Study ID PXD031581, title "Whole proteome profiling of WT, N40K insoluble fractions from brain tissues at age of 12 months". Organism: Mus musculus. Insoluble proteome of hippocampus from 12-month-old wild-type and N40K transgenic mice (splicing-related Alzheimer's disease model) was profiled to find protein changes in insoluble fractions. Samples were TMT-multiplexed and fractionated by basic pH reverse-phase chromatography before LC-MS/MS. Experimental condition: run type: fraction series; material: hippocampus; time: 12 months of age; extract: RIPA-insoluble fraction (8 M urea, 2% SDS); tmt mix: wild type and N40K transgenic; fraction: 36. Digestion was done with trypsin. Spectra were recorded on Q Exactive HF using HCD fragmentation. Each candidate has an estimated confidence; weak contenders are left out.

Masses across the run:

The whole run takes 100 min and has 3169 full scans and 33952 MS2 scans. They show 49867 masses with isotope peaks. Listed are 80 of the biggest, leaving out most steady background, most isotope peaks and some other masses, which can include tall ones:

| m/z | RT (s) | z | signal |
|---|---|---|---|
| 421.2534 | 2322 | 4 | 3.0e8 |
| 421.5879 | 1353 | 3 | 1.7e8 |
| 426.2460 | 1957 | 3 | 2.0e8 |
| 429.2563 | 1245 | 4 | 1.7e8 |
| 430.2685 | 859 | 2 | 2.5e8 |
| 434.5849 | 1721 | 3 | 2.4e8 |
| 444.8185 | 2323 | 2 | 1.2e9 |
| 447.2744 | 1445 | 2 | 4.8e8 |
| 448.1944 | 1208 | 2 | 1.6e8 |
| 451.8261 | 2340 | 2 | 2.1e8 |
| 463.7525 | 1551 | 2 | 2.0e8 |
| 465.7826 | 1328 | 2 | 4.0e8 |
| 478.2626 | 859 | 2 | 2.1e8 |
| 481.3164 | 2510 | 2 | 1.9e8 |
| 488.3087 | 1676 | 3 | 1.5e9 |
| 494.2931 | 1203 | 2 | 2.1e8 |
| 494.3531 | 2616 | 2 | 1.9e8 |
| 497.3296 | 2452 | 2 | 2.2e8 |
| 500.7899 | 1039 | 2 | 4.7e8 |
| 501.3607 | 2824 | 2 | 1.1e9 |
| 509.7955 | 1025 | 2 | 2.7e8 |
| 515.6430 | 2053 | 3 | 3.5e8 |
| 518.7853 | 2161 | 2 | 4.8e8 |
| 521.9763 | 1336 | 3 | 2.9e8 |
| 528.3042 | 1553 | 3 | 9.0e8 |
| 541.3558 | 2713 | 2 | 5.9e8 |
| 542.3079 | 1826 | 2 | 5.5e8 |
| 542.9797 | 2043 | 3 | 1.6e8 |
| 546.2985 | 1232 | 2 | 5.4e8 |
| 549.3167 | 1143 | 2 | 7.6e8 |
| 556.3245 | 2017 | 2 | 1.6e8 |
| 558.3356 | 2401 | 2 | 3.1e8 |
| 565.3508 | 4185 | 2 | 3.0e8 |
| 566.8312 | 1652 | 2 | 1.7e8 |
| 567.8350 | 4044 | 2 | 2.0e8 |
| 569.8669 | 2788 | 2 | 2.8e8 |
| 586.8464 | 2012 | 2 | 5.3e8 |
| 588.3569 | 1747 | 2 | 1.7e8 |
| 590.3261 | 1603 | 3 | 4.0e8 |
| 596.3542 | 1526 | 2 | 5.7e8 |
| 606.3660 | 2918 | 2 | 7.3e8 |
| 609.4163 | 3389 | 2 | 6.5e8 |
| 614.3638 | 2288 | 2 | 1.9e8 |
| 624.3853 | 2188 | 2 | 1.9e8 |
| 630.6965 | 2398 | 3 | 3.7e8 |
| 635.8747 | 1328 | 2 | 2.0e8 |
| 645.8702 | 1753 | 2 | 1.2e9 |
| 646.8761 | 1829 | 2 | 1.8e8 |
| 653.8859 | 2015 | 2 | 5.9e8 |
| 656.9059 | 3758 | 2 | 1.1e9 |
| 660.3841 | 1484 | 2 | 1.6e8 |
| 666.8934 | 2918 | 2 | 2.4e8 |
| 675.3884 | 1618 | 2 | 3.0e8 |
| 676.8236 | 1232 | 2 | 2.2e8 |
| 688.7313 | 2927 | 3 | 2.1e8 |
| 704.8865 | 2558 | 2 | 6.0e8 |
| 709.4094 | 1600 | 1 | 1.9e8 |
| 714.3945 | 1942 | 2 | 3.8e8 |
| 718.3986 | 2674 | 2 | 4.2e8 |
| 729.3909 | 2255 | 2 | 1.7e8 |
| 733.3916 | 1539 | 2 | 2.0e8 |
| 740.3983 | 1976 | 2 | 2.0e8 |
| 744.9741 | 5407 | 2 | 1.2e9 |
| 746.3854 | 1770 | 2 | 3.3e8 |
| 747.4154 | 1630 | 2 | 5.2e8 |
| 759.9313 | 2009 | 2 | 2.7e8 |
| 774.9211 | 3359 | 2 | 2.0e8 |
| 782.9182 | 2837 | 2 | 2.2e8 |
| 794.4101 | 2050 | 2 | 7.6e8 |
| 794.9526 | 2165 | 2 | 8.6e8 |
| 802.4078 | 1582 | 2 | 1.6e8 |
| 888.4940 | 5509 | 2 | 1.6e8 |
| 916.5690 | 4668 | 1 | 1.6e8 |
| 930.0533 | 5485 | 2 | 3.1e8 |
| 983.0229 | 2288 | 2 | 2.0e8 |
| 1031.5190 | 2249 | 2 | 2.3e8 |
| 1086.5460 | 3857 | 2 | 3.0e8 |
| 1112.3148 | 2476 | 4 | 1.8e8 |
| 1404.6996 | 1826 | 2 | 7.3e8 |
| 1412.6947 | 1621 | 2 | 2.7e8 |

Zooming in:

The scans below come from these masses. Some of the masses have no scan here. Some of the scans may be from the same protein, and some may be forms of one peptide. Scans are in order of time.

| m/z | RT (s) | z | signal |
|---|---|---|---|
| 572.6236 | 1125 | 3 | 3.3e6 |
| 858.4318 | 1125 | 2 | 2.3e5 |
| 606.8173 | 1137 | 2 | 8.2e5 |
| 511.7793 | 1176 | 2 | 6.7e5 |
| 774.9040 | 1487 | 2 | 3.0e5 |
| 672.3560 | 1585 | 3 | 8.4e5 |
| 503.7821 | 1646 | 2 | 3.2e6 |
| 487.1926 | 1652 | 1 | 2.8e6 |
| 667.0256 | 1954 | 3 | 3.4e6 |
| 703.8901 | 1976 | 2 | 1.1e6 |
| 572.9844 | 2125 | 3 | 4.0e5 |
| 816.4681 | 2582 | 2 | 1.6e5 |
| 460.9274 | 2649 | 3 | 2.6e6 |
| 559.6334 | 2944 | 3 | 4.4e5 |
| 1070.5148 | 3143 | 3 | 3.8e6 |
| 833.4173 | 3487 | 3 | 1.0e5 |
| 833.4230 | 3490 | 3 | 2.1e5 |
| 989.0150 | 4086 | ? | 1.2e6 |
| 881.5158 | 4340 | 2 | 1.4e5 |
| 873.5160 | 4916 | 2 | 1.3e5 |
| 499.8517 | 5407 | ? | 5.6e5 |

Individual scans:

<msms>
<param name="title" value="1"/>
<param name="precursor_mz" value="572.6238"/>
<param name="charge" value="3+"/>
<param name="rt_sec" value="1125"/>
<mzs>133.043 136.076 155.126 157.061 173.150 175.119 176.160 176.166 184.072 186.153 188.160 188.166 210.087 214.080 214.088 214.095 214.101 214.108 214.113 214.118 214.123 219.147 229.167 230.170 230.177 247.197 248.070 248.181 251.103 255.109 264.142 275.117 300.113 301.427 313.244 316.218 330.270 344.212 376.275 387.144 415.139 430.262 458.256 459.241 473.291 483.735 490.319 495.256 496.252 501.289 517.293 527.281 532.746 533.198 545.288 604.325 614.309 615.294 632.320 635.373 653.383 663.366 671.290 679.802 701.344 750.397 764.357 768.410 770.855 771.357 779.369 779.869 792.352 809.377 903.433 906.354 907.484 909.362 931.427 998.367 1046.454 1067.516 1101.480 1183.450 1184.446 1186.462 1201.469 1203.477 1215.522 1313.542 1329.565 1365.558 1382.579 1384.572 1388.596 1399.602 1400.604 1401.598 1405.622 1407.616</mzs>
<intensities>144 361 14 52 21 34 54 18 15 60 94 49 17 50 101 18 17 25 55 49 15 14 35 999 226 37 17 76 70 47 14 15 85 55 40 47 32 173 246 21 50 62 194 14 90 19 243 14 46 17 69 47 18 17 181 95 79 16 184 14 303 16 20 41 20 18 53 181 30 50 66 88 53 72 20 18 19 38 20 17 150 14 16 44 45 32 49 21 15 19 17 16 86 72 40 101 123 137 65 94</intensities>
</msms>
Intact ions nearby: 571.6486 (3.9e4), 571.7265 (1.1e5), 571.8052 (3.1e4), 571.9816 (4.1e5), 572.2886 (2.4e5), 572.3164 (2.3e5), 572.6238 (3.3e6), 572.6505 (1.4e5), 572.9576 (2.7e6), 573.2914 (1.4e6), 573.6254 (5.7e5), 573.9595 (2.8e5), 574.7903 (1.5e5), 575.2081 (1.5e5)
Hits: {"[+229.1629]-NNSSC[+57.0215]RN[+0.9840]YNK[+229.1629]": "95%", "[+229.1629]-NNSSC[+57.0215]R[+0.9840]NYNK[+229.1629]": "5%"}
Source protein: Gap junction alpha-1 protein (Gja1, P23242)
Labelled peaks, assuming the first: 133.043 is imm. C(cam), 136.076 is imm. Y, 230.170 is whole tag, 316.218 is a(1), 344.212 is b(1), 376.275 is y(1), 430.262 is a(2), 458.256 is b(2), 473.291 is y(2)-NH3, 490.319 is y(2), 517.293 is a(3), 527.281 is b(3)-H2O, 545.288 is b(3), 604.325 is a(4), 614.309 is b(4)-H2O, 615.294 is b(4)-NH3, 632.320 is b(4), 635.373 is y(3)-H2O, 653.383 is y(3), 750.397 is y(4)-H2O, 764.357 is a(5), 768.410 is y(4), 792.352 is b(5), 907.484 is y(5)-NH3, 931.427 is b(6)-NH3, 1046.454 is b(7)-NH3, 1067.516 is y(6)-NH3

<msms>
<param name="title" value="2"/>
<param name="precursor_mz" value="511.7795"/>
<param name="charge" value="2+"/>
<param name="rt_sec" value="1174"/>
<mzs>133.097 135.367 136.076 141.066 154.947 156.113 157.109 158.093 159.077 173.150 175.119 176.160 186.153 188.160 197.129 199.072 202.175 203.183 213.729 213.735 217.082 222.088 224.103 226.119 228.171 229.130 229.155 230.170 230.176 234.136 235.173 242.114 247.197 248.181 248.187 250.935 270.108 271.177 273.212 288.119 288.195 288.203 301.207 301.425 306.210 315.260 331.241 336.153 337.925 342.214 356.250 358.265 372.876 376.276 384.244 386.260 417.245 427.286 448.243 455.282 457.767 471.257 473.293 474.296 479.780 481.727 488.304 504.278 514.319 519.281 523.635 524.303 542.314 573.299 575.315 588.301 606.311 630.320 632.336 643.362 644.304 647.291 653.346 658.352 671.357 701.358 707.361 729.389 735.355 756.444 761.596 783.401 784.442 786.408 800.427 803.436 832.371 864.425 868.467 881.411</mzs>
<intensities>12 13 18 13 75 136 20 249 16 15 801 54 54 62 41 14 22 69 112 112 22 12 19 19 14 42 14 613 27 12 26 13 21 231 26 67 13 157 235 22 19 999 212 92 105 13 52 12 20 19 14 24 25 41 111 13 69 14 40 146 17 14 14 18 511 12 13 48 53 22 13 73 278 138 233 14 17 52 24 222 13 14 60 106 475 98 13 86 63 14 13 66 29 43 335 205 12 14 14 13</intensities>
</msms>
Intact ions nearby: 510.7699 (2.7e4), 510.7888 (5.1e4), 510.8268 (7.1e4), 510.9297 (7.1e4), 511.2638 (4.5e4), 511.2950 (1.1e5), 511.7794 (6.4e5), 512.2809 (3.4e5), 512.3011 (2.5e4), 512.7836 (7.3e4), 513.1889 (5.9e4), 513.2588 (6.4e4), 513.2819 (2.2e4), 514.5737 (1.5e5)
Hits: {"[+229.1629]-AM[+15.9949]ASELR": "99%"}
Source protein: PH and SEC7 domain-containing protein 1 (Psd, Q5DTT2)
Labelled peaks: 157.109 is y(1)-H2O, 158.093 is y(1)-NH3, 175.119 is y(1), 230.170 is whole tag, 270.108 is int. ASE-H2O, 271.177 is y(2)-NH3, 273.212 is a(1), 288.119 is int. ASE, 288.203 is y(2), 301.207 is b(1), 384.244 is b(2)-CH4SO, 417.245 is y(3), 448.243 is b(2), 455.282 is b(3)-CH4SO, 479.780 is p-CH4SO²⁺, 504.278 is y(4), 519.281 is b(3), 542.314 is b(4)-CH4SO, 575.315 is y(5), 588.301 is b(4)-H2O, 606.311 is b(4), 658.352 is y(6)-CH4SO, 671.357 is b(5)-CH4SO, 707.361 is a(5), 735.355 is b(5), 784.442 is b(6)-CH4SO

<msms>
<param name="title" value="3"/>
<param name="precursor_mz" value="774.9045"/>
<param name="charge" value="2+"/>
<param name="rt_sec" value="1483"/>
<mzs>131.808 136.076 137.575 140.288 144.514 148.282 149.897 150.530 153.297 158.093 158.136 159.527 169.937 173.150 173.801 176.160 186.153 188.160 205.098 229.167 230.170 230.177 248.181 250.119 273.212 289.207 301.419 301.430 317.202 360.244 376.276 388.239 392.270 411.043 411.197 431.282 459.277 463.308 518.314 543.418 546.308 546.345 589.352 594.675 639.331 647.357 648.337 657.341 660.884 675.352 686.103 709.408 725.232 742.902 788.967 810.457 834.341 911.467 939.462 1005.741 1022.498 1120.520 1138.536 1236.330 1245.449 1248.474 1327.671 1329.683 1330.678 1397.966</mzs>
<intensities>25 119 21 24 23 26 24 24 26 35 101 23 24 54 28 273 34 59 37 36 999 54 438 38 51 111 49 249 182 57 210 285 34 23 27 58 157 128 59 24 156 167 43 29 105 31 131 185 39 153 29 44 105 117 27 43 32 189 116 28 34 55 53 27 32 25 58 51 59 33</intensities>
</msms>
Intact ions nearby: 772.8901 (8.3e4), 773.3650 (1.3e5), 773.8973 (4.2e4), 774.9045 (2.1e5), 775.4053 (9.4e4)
Hits: {"[+229.1629]-SAASETYM[+15.9949]SK[+229.1629]": "99%"}
Source protein: SLIT-ROBO Rho GTPase activating protein 3 (Srgap3, E9QN14)
Labelled peaks: 136.076 is imm. Y, 230.170 is whole tag, 289.207 is a(1), 317.202 is b(1), 360.244 is a(2), 376.276 is y(1), 388.239 is b(2), 431.282 is a(3), 459.277 is b(3), 463.308 is y(2), 518.314 is a(4), 546.308 is b(4), 546.345 is y(3)-CH4SO, 647.357 is a(5), 657.341 is b(5)-H2O, 675.352 is b(5), 709.408 is y(4)-CH4SO, 742.902 is p-CH4SO²⁺, 810.457 is y(5)-CH4SO, 911.467 is a(7), 939.462 is b(7), 1022.498 is b(8)-CH4SO

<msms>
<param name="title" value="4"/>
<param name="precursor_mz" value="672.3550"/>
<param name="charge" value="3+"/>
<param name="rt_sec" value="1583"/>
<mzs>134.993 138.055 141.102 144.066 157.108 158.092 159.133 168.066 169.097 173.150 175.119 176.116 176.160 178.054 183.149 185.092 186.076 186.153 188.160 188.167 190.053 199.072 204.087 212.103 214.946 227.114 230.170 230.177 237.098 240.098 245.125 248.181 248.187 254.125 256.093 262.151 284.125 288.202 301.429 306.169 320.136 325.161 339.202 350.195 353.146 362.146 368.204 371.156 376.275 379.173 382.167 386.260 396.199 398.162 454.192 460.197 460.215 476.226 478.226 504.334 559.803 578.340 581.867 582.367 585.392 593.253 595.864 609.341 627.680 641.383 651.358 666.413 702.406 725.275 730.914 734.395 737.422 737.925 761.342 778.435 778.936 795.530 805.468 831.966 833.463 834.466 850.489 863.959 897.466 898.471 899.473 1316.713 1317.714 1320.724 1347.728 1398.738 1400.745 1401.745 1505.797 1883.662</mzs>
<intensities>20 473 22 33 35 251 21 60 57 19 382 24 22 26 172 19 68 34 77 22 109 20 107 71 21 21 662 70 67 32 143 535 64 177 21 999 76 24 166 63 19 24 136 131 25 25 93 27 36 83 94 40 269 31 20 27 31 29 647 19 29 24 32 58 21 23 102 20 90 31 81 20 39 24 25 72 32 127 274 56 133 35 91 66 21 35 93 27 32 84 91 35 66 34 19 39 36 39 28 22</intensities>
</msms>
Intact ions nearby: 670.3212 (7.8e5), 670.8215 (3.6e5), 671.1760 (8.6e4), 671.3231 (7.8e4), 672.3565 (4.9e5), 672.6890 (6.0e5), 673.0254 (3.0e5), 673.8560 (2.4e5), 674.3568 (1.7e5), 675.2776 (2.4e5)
Hits: {"[+42.0106]-M[+15.9949]NRPIQVK[+229.1629]PADSESR": "99%"}
Source protein: CUGBP Elav-like family member 3 (Celf3, Q8CIN6) (or a close relative)
Labelled peaks: 157.108 is y(1)-H2O, 158.092 is y(1)-NH3, 175.119 is y(1), 190.053 is b(1), 230.170 is whole tag, 240.098 is b(2)-CH4SO, 245.125 is y(2)-NH3, 262.151 is y(2), 284.125 is int. PAD, 339.202 is int. PIQ, 368.204 is int. NRP, 371.156 is int. PADS, 396.199 is b(3)-CH4SO, 460.197 is b(3), 460.215 is y(4)-H2O, 478.226 is y(4), 559.803 is y(8)²⁺, 585.392 is int. QVK[+229.1629], 593.253 is y(5), 609.341 is y(9)²⁺, 641.383 is int. K[+229.1629]PAD, 734.395 is b(6)-CH4SO, 761.342 is y(7), 778.435 is y(12)²⁺, 795.530 is int. PIQVK[+229.1629], 833.463 is b(7)-CH4SO, 897.466 is b(7)

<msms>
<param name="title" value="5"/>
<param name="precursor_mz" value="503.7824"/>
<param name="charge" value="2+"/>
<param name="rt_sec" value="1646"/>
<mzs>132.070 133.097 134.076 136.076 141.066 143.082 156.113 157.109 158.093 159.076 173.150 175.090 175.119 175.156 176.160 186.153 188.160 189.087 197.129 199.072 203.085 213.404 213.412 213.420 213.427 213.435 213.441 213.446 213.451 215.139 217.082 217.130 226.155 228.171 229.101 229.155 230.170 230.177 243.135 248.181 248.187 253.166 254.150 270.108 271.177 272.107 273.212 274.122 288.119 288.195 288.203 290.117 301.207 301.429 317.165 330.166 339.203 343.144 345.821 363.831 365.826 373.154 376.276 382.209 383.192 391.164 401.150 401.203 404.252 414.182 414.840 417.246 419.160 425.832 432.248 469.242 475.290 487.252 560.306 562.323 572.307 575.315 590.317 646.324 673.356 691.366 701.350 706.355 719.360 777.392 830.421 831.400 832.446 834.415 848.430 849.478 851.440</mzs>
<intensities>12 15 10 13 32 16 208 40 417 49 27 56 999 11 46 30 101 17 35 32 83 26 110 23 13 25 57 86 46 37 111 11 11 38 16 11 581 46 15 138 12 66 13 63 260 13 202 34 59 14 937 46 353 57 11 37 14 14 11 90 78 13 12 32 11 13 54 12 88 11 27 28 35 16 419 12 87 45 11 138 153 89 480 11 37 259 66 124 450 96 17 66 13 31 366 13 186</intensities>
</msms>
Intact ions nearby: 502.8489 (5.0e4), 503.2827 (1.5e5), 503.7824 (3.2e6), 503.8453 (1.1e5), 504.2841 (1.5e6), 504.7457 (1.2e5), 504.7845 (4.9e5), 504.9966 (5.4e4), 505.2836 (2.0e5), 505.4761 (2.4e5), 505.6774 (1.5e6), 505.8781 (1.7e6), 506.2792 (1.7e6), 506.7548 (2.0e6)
Relative to scan 2, this peptide measures about 15.99 Da lighter. Shared peaks include scan 2's b(1), y(1), y(2), y(3) and y(5). Shifted by that mass: scan 2's b(2) to 432.248, b(4) to 590.317, b(5) to 719.360.
Hits: {"[+229.1629]-AMASELR": "85%", "none of these": "15%"}
Source protein: PH and SEC7 domain-containing protein 1 (Psd, Q5DTT2)
Labelled peaks: 141.066 is int. AS-H2O, 157.109 is y(1)-H2O, 158.093 is y(1)-NH3, 159.076 is int. AS, 175.090 is int. MA-CO, 175.119 is y(1), 189.087 is int. SE-CO, 199.072 is int. SE-H2O, 203.085 is int. MA, 215.139 is int. EL-CO, 217.082 is int. SE, 230.170 is whole tag, 243.135 is int. EL, 270.108 is int. ASE-H2O, 271.177 is y(2)-NH3, 272.107 is int. MAS-H2O, 273.212 is a(1), 288.119 is int. ASE, 288.203 is y(2), 290.117 is int. MAS, 301.207 is b(1), 330.166 is int. SEL, 401.203 is int. ASEL, 404.252 is a(2), 417.246 is y(3), 419.160 is int. MASE, 432.248 is b(2), 475.290 is a(3), 487.252 is y(4)-NH3, 562.323 is a(4), 572.307 is b(4)-H2O, 575.315 is y(5), 590.317 is b(4), 691.366 is a(5), 701.350 is b(5)-H2O, 706.355 is y(6), 719.360 is b(5), 832.446 is b(6)

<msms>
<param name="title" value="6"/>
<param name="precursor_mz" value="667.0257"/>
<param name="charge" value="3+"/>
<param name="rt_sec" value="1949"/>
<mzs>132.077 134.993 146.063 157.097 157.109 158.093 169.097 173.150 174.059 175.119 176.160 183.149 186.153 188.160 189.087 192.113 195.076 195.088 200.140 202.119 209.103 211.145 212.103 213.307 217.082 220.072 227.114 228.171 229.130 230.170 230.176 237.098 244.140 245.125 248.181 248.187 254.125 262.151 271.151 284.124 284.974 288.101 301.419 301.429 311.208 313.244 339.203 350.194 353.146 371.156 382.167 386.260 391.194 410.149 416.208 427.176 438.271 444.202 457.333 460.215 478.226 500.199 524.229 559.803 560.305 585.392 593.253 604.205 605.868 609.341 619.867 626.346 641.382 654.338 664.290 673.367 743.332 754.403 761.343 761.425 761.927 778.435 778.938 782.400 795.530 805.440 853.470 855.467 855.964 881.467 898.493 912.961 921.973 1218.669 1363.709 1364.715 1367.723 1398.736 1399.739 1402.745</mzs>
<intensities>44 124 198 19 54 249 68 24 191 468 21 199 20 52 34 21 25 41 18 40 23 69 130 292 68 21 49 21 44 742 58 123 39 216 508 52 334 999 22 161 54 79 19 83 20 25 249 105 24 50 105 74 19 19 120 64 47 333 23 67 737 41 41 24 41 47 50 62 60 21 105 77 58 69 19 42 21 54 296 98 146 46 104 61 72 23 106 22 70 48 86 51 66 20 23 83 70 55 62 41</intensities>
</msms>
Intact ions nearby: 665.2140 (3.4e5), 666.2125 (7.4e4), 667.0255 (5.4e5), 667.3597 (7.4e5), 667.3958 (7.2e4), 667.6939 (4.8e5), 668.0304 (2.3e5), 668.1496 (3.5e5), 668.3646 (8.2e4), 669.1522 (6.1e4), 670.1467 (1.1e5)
Relative to scan 4, the neutral mass is about 15.99 Da lighter. The peaks in common include scan 4's y(1), y(2), y(4), y(5), y(7), y(8)²⁺, y(9)²⁺ and y(12)²⁺. Moved by the same mass: scan 4's b(3) to 444.202, b(7) to 881.467.
Hits: {"[+42.0106]-MNRPIQVK[+229.1629]PADSESR": "99%"}
Source protein: CUGBP Elav-like family member 3 (Celf3, Q8CIN6) (or a close relative)
Labelled peaks: 146.063 is a(1), 157.109 is y(1)-H2O, 158.093 is y(1)-NH3, 169.097 is int. PA, 174.059 is b(1), 175.119 is y(1), 183.149 is int. PI-CO, 189.087 is int. SE-CO, 211.145 is int. PI, 217.082 is int. SE, 230.170 is whole tag, 244.140 is y(2)-H2O, 245.125 is y(2)-NH3, 262.151 is y(2), 271.151 is int. NR, 284.124 is int. PAD, 288.101 is b(2), 339.203 is int. PIQ, 371.156 is int. PADS, 391.194 is y(3), 416.208 is a(3), 427.176 is b(3)-NH3, 438.271 is int. PIQV, 444.202 is b(3), 457.333 is int. VK[+229.1629], 460.215 is y(4)-H2O, 478.226 is y(4), 500.199 is int. PADSE, 524.229 is b(4)-NH3, 559.803 is y(8)²⁺, 585.392 is int. QVK[+229.1629], 593.253 is y(5), 609.341 is y(9)²⁺, 619.867 is b(8)²⁺, 626.346 is a(5), 641.382 is int. K[+229.1629]PAD, 654.338 is b(5), 664.290 is y(6), 673.367 is y(10)²⁺, 743.332 is y(7)-H2O, 754.403 is a(6), 761.343 is y(7), 761.425 is b(11)²⁺, 761.927 is b(11)²⁺ M+1, 778.435 is y(12)²⁺, 782.400 is b(6), 795.530 is int. PIQVK[+229.1629], 853.470 is a(7), 881.467 is b(7)

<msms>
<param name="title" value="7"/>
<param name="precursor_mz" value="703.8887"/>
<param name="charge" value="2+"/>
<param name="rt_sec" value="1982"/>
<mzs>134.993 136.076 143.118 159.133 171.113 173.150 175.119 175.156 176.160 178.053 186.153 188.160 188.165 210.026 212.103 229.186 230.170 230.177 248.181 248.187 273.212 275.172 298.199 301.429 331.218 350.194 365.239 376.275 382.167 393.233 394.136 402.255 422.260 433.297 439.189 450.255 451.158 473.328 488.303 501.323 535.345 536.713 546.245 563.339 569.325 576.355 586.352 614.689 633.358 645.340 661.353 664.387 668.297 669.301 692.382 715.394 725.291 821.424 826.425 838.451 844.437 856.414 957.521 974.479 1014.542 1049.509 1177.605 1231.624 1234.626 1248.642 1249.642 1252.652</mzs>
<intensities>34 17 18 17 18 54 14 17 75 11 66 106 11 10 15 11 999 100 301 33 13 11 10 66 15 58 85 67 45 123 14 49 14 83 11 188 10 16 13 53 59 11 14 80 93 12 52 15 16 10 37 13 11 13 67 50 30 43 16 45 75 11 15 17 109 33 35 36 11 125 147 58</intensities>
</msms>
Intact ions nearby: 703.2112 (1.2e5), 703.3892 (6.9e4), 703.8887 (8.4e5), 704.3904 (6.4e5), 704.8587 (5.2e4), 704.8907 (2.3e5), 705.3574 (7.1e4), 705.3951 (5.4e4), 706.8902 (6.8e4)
Hits: {"[+229.1629]-YGIEEH[+15.9949]GK[+229.1629]": "90%"}
Source protein: Gap junction alpha-1 protein (Gja1, P23242)
Labelled peaks: 136.076 is imm. Y, 230.170 is whole tag, 365.239 is a(1), 376.275 is y(1), 393.233 is b(1), 422.260 is a(2), 433.297 is y(2), 450.255 is b(2), 535.345 is a(3), 563.339 is b(3), 569.325 is y(3)-NH3, 586.352 is y(3), 664.387 is a(4), 692.382 is b(4), 715.394 is y(4), 821.424 is b(5), 826.425 is y(5)-H2O, 844.437 is y(5), 957.521 is y(6), 974.479 is b(6), 1014.542 is y(7)

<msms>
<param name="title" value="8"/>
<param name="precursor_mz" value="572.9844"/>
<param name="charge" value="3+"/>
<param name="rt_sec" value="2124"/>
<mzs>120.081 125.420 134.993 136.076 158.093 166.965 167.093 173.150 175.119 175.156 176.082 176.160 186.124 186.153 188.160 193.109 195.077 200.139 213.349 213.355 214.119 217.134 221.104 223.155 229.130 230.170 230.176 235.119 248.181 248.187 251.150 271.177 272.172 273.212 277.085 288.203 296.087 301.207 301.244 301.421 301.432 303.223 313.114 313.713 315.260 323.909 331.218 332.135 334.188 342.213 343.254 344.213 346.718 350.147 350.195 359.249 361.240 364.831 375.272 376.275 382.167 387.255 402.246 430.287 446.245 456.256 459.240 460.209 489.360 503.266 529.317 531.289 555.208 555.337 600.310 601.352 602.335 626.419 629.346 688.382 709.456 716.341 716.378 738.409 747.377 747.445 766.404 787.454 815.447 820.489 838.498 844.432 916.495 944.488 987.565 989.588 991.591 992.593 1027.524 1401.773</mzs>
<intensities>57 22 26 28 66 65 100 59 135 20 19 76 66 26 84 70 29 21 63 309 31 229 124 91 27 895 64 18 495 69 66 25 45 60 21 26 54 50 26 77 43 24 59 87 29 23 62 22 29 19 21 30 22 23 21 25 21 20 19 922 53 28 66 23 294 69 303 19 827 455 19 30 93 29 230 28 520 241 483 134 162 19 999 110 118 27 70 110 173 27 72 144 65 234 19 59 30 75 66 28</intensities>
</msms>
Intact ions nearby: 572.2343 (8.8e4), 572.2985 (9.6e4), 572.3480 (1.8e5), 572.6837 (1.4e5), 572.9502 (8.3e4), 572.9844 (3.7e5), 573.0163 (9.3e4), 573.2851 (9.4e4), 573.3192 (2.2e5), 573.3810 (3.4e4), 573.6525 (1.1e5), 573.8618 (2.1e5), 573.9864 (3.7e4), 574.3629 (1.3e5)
Hits: {"[+229.1629]-TDGVNVEM[+15.9949]HLK[+229.1629]": "99%"}
Source protein: Gap junction alpha-1 protein (Gja1, P23242)
Labelled peaks: 186.124 is int. VN-CO, 214.119 is int. VN, 223.155 is int. HL-CO, 230.170 is whole tag, 251.150 is int. HL, 277.085 is int. EM[+15.9949], 303.223 is a(1), 313.713 is y(3)²⁺, 331.218 is b(1), 359.249 is y(1)-NH3, 376.275 is y(1), 446.245 is b(2), 489.360 is y(2), 503.266 is b(3), 602.335 is b(4), 626.419 is y(3), 688.382 is a(5), 709.456 is y(4)-CH4SO, 716.378 is b(5), 787.454 is a(6), 815.447 is b(6), 838.498 is y(5)-CH4SO, 916.495 is a(7), 944.488 is b(7), 1027.524 is b(8)-CH4SO

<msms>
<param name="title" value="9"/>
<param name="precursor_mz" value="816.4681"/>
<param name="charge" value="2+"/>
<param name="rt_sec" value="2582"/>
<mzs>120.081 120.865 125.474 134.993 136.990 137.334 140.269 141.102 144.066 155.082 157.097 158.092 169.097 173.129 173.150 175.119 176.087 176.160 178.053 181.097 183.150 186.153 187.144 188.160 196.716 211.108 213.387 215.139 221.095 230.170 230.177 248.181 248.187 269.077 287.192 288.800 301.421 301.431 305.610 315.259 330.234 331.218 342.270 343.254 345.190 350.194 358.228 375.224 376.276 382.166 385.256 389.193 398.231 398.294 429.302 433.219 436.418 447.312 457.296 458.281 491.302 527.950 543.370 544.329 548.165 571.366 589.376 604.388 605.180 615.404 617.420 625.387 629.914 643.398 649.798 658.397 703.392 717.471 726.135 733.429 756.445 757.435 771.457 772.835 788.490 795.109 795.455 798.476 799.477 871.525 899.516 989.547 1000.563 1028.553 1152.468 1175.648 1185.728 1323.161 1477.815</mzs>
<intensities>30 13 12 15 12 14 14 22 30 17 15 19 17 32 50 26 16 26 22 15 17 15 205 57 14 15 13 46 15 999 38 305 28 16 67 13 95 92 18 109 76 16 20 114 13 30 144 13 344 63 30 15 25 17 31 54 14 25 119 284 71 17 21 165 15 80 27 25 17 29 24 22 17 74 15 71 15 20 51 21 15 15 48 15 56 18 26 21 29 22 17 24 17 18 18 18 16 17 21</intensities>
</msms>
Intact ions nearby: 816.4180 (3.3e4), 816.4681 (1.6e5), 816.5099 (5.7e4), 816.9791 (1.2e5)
Hits: {"[+229.1629]-GAVSVQQELDK[+229.1629]": "90%"}
Source protein: Methionine aminopeptidase 2 (Metap2, M0QW48)
Labelled peaks: 230.170 is whole tag, 287.192 is b(1), 330.234 is a(2), 358.228 is b(2), 376.276 is y(1), 429.302 is a(3), 457.296 is b(3), 491.302 is y(2), 544.329 is b(4), 604.388 is y(3), 615.404 is a(5), 625.387 is b(5)-H2O, 643.398 is b(5), 733.429 is y(4), 771.457 is b(6), 871.525 is a(7), 899.516 is b(7), 989.547 is y(6), 1000.563 is a(8), 1028.553 is b(8), 1175.648 is y(8)

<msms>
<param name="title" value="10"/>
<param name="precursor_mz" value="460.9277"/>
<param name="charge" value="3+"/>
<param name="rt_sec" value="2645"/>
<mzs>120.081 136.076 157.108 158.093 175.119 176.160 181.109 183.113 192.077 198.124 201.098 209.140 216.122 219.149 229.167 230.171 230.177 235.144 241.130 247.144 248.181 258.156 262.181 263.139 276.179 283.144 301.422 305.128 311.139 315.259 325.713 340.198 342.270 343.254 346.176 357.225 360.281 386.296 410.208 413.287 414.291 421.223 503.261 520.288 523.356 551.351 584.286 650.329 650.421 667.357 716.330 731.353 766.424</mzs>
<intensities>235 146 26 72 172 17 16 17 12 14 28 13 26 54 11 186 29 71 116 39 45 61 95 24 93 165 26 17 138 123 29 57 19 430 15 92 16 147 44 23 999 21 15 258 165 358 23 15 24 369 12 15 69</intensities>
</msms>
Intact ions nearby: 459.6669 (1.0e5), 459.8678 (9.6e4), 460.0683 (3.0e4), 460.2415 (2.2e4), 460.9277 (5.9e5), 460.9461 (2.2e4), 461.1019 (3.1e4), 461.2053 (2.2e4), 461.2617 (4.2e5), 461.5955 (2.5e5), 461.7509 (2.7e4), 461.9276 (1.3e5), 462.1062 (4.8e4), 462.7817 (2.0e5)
Hits: {"[+229.1629]-LAHVFYVM[+15.9949]R": "99%"}
Source protein: Gap junction alpha-1 protein (Gja1, P23242)
Labelled peaks: 120.081 is imm. F, 136.076 is imm. Y, 157.108 is y(1)-H2O, 158.093 is y(1)-NH3, 175.119 is y(1), 219.149 is int. VF-CO, 230.171 is whole tag, 235.144 is int. YV-CO, 247.144 is int. VF, 258.156 is y(2)-CH4SO, 263.139 is int. YV, 276.179 is b(3)²⁺, 283.144 is int. FY-CO, 305.128 is y(2)-NH3, 311.139 is int. FY, 315.259 is a(1), 325.713 is b(4)²⁺, 343.254 is b(1), 357.225 is y(3)-CH4SO, 386.296 is a(2), 410.208 is int. VFY, 414.291 is b(2), 421.223 is y(3), 520.288 is y(4)-CH4SO, 523.356 is a(3), 551.351 is b(3), 584.286 is y(4), 650.421 is b(4), 667.357 is y(5)-CH4SO, 731.353 is y(5), 766.424 is y(6)-CH4SO

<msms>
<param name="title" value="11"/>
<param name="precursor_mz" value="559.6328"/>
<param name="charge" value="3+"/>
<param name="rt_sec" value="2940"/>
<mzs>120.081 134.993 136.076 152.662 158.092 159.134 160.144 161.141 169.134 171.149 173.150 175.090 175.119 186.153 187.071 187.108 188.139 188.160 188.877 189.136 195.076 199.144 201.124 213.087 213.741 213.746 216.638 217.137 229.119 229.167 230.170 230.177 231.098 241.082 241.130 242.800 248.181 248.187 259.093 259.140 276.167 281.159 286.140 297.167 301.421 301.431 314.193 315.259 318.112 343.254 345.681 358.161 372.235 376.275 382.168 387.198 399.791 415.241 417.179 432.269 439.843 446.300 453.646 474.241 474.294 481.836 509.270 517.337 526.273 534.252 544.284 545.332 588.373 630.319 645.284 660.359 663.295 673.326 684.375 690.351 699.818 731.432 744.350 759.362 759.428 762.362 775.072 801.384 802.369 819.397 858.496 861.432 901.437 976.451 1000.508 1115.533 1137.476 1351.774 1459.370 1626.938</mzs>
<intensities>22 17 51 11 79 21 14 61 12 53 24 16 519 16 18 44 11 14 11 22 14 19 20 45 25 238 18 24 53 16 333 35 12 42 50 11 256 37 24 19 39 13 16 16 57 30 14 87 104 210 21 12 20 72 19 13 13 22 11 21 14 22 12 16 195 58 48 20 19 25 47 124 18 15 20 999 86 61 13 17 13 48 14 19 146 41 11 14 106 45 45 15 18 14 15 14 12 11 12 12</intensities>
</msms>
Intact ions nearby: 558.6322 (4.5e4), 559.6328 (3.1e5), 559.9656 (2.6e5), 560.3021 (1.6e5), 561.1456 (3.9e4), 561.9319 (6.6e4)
Hits: {"[+229.1629]-LMADVVEEETRR": "99%"}
Source protein: mRNA-decapping enzyme 1A (Dcp1a, Q91YD3)
Labelled peaks: 158.092 is y(1)-NH3, 171.149 is int. VV-CO, 175.119 is y(1), 187.071 is int. AD, 199.144 is int. VV, 201.124 is int. VE-CO, 213.087 is int. ET-H2O, 216.638 is y(3)²⁺, 229.119 is int. VE, 230.170 is whole tag, 231.098 is int. ET, 241.082 is int. EE-H2O, 259.093 is int. EE, 281.159 is y(4)²⁺, 286.140 is int. ADV, 314.193 is y(2)-NH3, 315.259 is a(1), 318.112 is int. MAD, 343.254 is b(1), 345.681 is y(5)²⁺, 358.161 is int. VEE, 387.198 is int. ETR, 415.241 is y(3)-NH3, 417.179 is int. MADV, 432.269 is y(3), 446.300 is a(2), 474.294 is b(2), 509.270 is y(8)²⁺, 517.337 is a(3), 544.284 is y(4)-NH3, 545.332 is b(3), 660.359 is b(4), 673.326 is y(5)-NH3, 690.351 is y(5), 731.432 is a(5), 759.428 is b(5), 801.384 is y(6)-H2O, 802.369 is y(6)-NH3, 819.397 is y(6), 858.496 is b(6), 901.437 is y(7)-NH3, 1000.508 is y(8)-NH3, 1115.533 is y(9)-NH3

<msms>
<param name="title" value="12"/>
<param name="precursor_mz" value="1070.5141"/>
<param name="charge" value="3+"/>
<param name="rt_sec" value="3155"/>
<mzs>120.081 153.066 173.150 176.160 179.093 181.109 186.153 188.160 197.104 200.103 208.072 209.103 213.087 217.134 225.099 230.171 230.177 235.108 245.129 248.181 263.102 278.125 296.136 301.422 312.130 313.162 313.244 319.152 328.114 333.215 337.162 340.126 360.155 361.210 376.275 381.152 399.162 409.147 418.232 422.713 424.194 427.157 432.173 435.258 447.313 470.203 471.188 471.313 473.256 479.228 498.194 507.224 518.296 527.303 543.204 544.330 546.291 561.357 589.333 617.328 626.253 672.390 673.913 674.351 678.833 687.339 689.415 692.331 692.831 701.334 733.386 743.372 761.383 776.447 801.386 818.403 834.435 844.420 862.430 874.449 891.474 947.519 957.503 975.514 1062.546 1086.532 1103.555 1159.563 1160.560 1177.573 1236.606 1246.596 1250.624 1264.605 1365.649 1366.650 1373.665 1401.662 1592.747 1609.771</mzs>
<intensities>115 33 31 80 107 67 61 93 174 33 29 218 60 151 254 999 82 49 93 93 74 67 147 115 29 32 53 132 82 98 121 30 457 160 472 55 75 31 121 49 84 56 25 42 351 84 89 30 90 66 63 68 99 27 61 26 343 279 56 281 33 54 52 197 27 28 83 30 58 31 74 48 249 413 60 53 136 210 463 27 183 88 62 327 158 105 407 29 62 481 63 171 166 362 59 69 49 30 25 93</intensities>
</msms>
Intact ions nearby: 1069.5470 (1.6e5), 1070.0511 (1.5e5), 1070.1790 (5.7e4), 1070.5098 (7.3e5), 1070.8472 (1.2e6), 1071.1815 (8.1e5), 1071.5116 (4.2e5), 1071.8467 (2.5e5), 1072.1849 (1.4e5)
Hits: {"[+229.1629]-MGQAGSTISN[+0.9840]SHAQPFDFPDDSQNAK[+229.1629]": "99%"}
Source protein: Gap junction alpha-1 protein (Gja1, P23242)
Labelled peaks: 120.081 is imm. F, 181.109 is int. HA-CO, 197.104 is int. SH-CO, 200.103 is int. QA, 209.103 is int. HA, 213.087 is int. PD, 217.134 is int. PF-CO, 225.099 is int. SH, 230.171 is whole tag, 235.108 is int. FD-CO, 245.129 is int. PF, 263.102 is int. FD, 278.125 is int. SHA-H2O, 296.136 is int. SHA, 328.114 is int. PDD, 333.215 is a(1), 337.162 is int. HAQ, 340.126 is int. N[+0.9840]SH, 360.155 is int. PFD, 361.210 is b(1), 376.275 is y(1), 418.232 is b(2), 424.194 is int. SHAQ, 427.157 is int. SN[+0.9840]SH, 447.313 is y(2), 507.224 is int. PFDF, 518.296 is a(3), 543.204 is int. PDDSQ, 544.330 is y(3)-NH3, 546.291 is b(3), 561.357 is y(3), 589.333 is a(4), 617.328 is b(4), 672.390 is y(4)-NH3, 674.351 is b(5), 689.415 is y(4), 692.331 is b(12)-H2O²⁺, 701.334 is b(12)²⁺, 733.386 is a(6), 743.372 is b(6)-H2O, 761.383 is b(6), 776.447 is y(5), 834.435 is a(7), 844.420 is b(7)-H2O, 862.430 is b(7), 874.449 is y(6)-NH3, 891.474 is y(6), 947.519 is a(8), 957.503 is b(8)-H2O, 975.514 is b(8), 1062.546 is b(9), 1086.532 is y(8)-NH3, 1103.555 is y(8), 1159.563 is b(10)-H2O, 1177.573 is b(10), 1236.606 is a(11), 1246.596 is b(11)-H2O, 1250.624 is y(9), 1264.605 is b(11), 1365.649 is y(10), 1366.650 is y(10) M+1, 1373.665 is a(12), 1401.662 is b(12), 1592.747 is y(12)-NH3, 1609.771 is y(12)

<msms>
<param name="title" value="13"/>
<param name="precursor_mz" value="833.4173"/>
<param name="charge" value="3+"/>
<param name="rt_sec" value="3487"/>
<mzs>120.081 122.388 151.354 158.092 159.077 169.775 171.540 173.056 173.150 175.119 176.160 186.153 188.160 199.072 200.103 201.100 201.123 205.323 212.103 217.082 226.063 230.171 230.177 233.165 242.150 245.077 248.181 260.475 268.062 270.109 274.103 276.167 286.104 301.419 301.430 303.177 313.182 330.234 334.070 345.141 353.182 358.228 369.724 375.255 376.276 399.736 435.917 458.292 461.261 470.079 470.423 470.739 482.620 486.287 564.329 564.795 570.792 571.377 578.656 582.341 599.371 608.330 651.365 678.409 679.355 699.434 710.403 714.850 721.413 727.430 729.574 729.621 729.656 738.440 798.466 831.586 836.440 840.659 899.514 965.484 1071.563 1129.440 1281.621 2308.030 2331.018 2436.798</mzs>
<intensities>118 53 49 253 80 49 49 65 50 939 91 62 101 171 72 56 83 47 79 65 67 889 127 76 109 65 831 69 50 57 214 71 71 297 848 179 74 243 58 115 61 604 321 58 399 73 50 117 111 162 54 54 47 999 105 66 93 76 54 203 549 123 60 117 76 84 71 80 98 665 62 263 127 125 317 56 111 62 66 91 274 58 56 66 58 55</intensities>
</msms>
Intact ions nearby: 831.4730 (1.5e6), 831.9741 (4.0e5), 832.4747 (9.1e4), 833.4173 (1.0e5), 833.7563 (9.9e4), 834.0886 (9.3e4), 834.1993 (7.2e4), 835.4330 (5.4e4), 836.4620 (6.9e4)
Hits: {"[+229.1629]-QQLQATGDASESAEDIFFRR": "90%"}
Source protein: Splicing factor Cactin (Cactin, Q9CS00)
Labelled peaks: 120.081 is imm. F, 158.092 is y(1)-NH3, 159.077 is int. TG, 173.056 is int. GD, 175.119 is y(1), 199.072 is int. SE-H2O, 200.103 is int. QA, 217.082 is int. SE, 230.171 is whole tag, 242.150 is int. QL, 245.077 is int. ED, 274.103 is int. TGD, 313.182 is y(4)²⁺, 330.234 is a(1), 345.141 is int. ATGD, 358.228 is b(1), 369.724 is y(5)²⁺, 458.292 is a(2), 461.261 is y(3)-NH3, 486.287 is b(2), 564.329 is int. IFFR, 570.792 is y(9)²⁺, 571.377 is a(3), 582.341 is b(3)-NH3, 599.371 is b(3), 608.330 is y(4)-NH3, 699.434 is a(4), 710.403 is b(4)-NH3, 721.413 is y(5)-NH3, 727.430 is b(4), 738.440 is y(5), 798.466 is b(5), 836.440 is y(6)-NH3, 899.514 is b(6), 965.484 is y(7)-NH3, 1071.563 is b(8)

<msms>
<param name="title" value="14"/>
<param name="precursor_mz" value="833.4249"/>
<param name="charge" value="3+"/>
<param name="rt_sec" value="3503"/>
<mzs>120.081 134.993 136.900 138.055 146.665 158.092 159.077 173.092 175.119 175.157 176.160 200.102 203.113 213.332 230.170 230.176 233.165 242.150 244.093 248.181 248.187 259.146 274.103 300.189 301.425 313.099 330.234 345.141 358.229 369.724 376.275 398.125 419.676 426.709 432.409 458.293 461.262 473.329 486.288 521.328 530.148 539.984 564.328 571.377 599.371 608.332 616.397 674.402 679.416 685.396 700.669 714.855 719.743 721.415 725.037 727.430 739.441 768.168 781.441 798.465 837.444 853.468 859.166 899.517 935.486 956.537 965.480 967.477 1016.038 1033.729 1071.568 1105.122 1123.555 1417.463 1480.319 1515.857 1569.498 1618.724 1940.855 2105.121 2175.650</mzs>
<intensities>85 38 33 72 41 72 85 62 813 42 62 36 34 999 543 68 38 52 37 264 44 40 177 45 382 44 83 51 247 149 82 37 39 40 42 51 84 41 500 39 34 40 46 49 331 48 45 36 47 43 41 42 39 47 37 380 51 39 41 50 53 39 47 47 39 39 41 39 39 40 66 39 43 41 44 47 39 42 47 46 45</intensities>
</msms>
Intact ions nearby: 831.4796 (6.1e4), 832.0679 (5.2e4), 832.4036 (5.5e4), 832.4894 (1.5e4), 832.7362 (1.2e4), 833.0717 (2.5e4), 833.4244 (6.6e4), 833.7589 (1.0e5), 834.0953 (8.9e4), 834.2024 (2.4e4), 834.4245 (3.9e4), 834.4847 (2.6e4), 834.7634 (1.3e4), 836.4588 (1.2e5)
Same precursor as scan 13 and at about the same time. Recurring here: that scan's b(2), b(3), b(4), b(5), b(6), b(8), y(1) and y(5)²⁺.
Hits: {"[+229.1629]-QQLQATGDASESAEDIFFRR": "99%"}
Source protein: Splicing factor Cactin (Cactin, Q9CS00)
Labelled peaks: 120.081 is imm. F, 158.092 is y(1)-NH3, 159.077 is int. TG, 173.092 is int. AT, 175.119 is y(1), 200.102 is int. QA, 230.170 is whole tag, 242.150 is int. QL, 244.093 is int. GDA, 274.103 is int. TGD, 330.234 is a(1), 345.141 is int. ATGD, 358.229 is b(1), 369.724 is y(5)²⁺, 458.293 is a(2), 461.262 is y(3)-NH3, 486.288 is b(2), 564.328 is int. IFFR, 571.377 is a(3), 599.371 is b(3), 608.332 is y(4)-NH3, 721.415 is y(5)-NH3, 727.430 is b(4), 781.441 is b(5)-NH3, 798.465 is b(5), 853.468 is y(6), 899.517 is b(6), 956.537 is b(7), 965.480 is y(7)-NH3, 1071.568 is b(8), 1123.555 is y(9)-NH3

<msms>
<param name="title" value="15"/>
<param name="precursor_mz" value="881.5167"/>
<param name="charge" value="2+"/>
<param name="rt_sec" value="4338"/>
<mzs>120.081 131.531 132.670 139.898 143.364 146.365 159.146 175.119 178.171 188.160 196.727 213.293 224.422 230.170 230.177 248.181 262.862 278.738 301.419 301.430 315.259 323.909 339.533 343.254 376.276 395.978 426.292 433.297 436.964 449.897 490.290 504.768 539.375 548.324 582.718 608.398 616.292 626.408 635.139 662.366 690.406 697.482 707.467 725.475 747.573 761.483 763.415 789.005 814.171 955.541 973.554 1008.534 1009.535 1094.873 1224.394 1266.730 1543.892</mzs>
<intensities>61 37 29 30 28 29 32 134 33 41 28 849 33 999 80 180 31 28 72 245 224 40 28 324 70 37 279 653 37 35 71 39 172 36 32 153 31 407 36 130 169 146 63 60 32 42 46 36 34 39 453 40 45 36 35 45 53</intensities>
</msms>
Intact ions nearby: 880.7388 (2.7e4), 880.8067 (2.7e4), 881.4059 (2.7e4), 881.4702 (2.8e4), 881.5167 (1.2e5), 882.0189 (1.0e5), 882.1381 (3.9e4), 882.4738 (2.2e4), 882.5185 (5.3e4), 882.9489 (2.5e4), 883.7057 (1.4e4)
Hits: {"[+229.1629]-LM[+15.9949]LSVPLTNDGK[+229.1629]": "99%"}
Source protein: DCC-interacting protein 13-beta (Appl2, Q8K3G9)
Labelled peaks: 230.170 is whole tag, 315.259 is a(1), 343.254 is b(1), 376.276 is y(1), 426.292 is b(2)-CH4SO, 433.297 is y(2), 490.290 is b(2), 539.375 is b(3)-CH4SO, 548.324 is y(3), 626.408 is b(4)-CH4SO, 662.366 is y(4), 690.406 is b(4), 725.475 is b(5)-CH4SO, 763.415 is y(5), 955.541 is y(7)-H2O, 973.554 is y(7)

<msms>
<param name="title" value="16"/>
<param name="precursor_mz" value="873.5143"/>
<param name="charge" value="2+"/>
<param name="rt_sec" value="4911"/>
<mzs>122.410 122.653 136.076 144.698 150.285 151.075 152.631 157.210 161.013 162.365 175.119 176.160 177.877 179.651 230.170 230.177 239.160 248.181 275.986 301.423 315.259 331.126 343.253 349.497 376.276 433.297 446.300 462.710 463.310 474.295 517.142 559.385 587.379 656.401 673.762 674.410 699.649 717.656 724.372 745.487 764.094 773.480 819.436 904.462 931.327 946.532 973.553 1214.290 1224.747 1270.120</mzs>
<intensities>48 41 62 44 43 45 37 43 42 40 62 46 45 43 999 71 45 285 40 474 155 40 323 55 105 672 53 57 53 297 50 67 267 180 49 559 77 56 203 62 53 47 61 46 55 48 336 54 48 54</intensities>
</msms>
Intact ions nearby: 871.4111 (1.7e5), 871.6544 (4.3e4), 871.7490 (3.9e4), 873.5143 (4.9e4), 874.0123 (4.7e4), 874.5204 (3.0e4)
Compared with scan 15, this peptide measures about 16.00 Da lighter. Recurring here: that scan's b(1), y(1), y(2) and y(7). Shifted by that mass: that scan's b(2) to 474.295, b(4) to 674.410.
Hits: {"[+229.1629]-LMLSVPLTNDGK[+229.1629]": "99%"}
Source protein: DCC-interacting protein 13-beta (Appl2, Q8K3G9)
Labelled peaks: 230.170 is whole tag, 315.259 is a(1), 331.126 is int. TND, 343.253 is b(1), 376.276 is y(1), 433.297 is y(2), 446.300 is a(2), 474.295 is b(2), 559.385 is a(3), 587.379 is b(3), 656.401 is b(4)-H2O, 674.410 is b(4), 745.487 is a(5), 773.480 is b(5), 973.553 is y(7)

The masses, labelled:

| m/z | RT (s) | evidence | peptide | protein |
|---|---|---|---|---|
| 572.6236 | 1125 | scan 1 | [+229.1629]-NNSSC[+57.0215]RN[+0.9840]YNK[+229.1629] (site uncertain) | Gja1 |
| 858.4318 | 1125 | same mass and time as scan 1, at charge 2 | [+229.1629]-NNSSC[+57.0215]RN[+0.9840]YNK[+229.1629] (site uncertain) | Gja1 |
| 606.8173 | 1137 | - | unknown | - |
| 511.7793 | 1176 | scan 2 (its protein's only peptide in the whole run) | [+229.1629]-AM[+15.9949]ASELR | Psd (rests on one peptide) |
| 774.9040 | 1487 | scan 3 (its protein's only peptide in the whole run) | [+229.1629]-SAASETYM[+15.9949]SK[+229.1629] | Srgap3 (rests on one peptide) |
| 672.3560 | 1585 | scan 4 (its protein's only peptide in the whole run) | [+42.0106]-M[+15.9949]NRPIQVK[+229.1629]PADSESR | Celf3 (or a close relative) (rests on one peptide) |
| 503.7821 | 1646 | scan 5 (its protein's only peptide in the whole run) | [+229.1629]-AMASELR | Psd (rests on one peptide) |
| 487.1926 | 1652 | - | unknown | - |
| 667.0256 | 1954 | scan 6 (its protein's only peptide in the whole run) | [+42.0106]-MNRPIQVK[+229.1629]PADSESR | Celf3 (or a close relative) (rests on one peptide) |
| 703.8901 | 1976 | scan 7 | [+229.1629]-YGIEEH[+15.9949]GK[+229.1629] | Gja1 |
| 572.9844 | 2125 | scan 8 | [+229.1629]-TDGVNVEM[+15.9949]HLK[+229.1629] | Gja1 |
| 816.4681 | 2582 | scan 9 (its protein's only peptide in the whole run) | [+229.1629]-GAVSVQQELDK[+229.1629] | Metap2 (rests on one peptide) |
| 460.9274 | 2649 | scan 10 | [+229.1629]-LAHVFYVM[+15.9949]R | Gja1 |
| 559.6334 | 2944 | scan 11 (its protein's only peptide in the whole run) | [+229.1629]-LMADVVEEETRR | Dcp1a (rests on one peptide) |
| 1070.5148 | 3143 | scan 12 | [+229.1629]-MGQAGSTISN[+0.9840]SHAQPFDFPDDSQNAK[+229.1629] | Gja1 |
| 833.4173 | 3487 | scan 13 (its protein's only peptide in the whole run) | [+229.1629]-QQLQATGDASESAEDIFFRR | Cactin (rests on one peptide) |
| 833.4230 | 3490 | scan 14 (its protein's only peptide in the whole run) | [+229.1629]-QQLQATGDASESAEDIFFRR | Cactin (rests on one peptide) |
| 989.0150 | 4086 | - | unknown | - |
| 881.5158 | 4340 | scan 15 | [+229.1629]-LM[+15.9949]LSVPLTNDGK[+229.1629] | Appl2 |
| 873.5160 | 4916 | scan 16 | [+229.1629]-LMLSVPLTNDGK[+229.1629] | Appl2 |
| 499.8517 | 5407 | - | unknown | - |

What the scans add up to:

- Scans 1, 7, 8, 10 and 12: 5 peptides of Gap junction alpha-1 protein (Gja1, P23242). These scans cover residues 93-101, 118-128, 137-144, 294-303 and 320-345 of its 382 residues.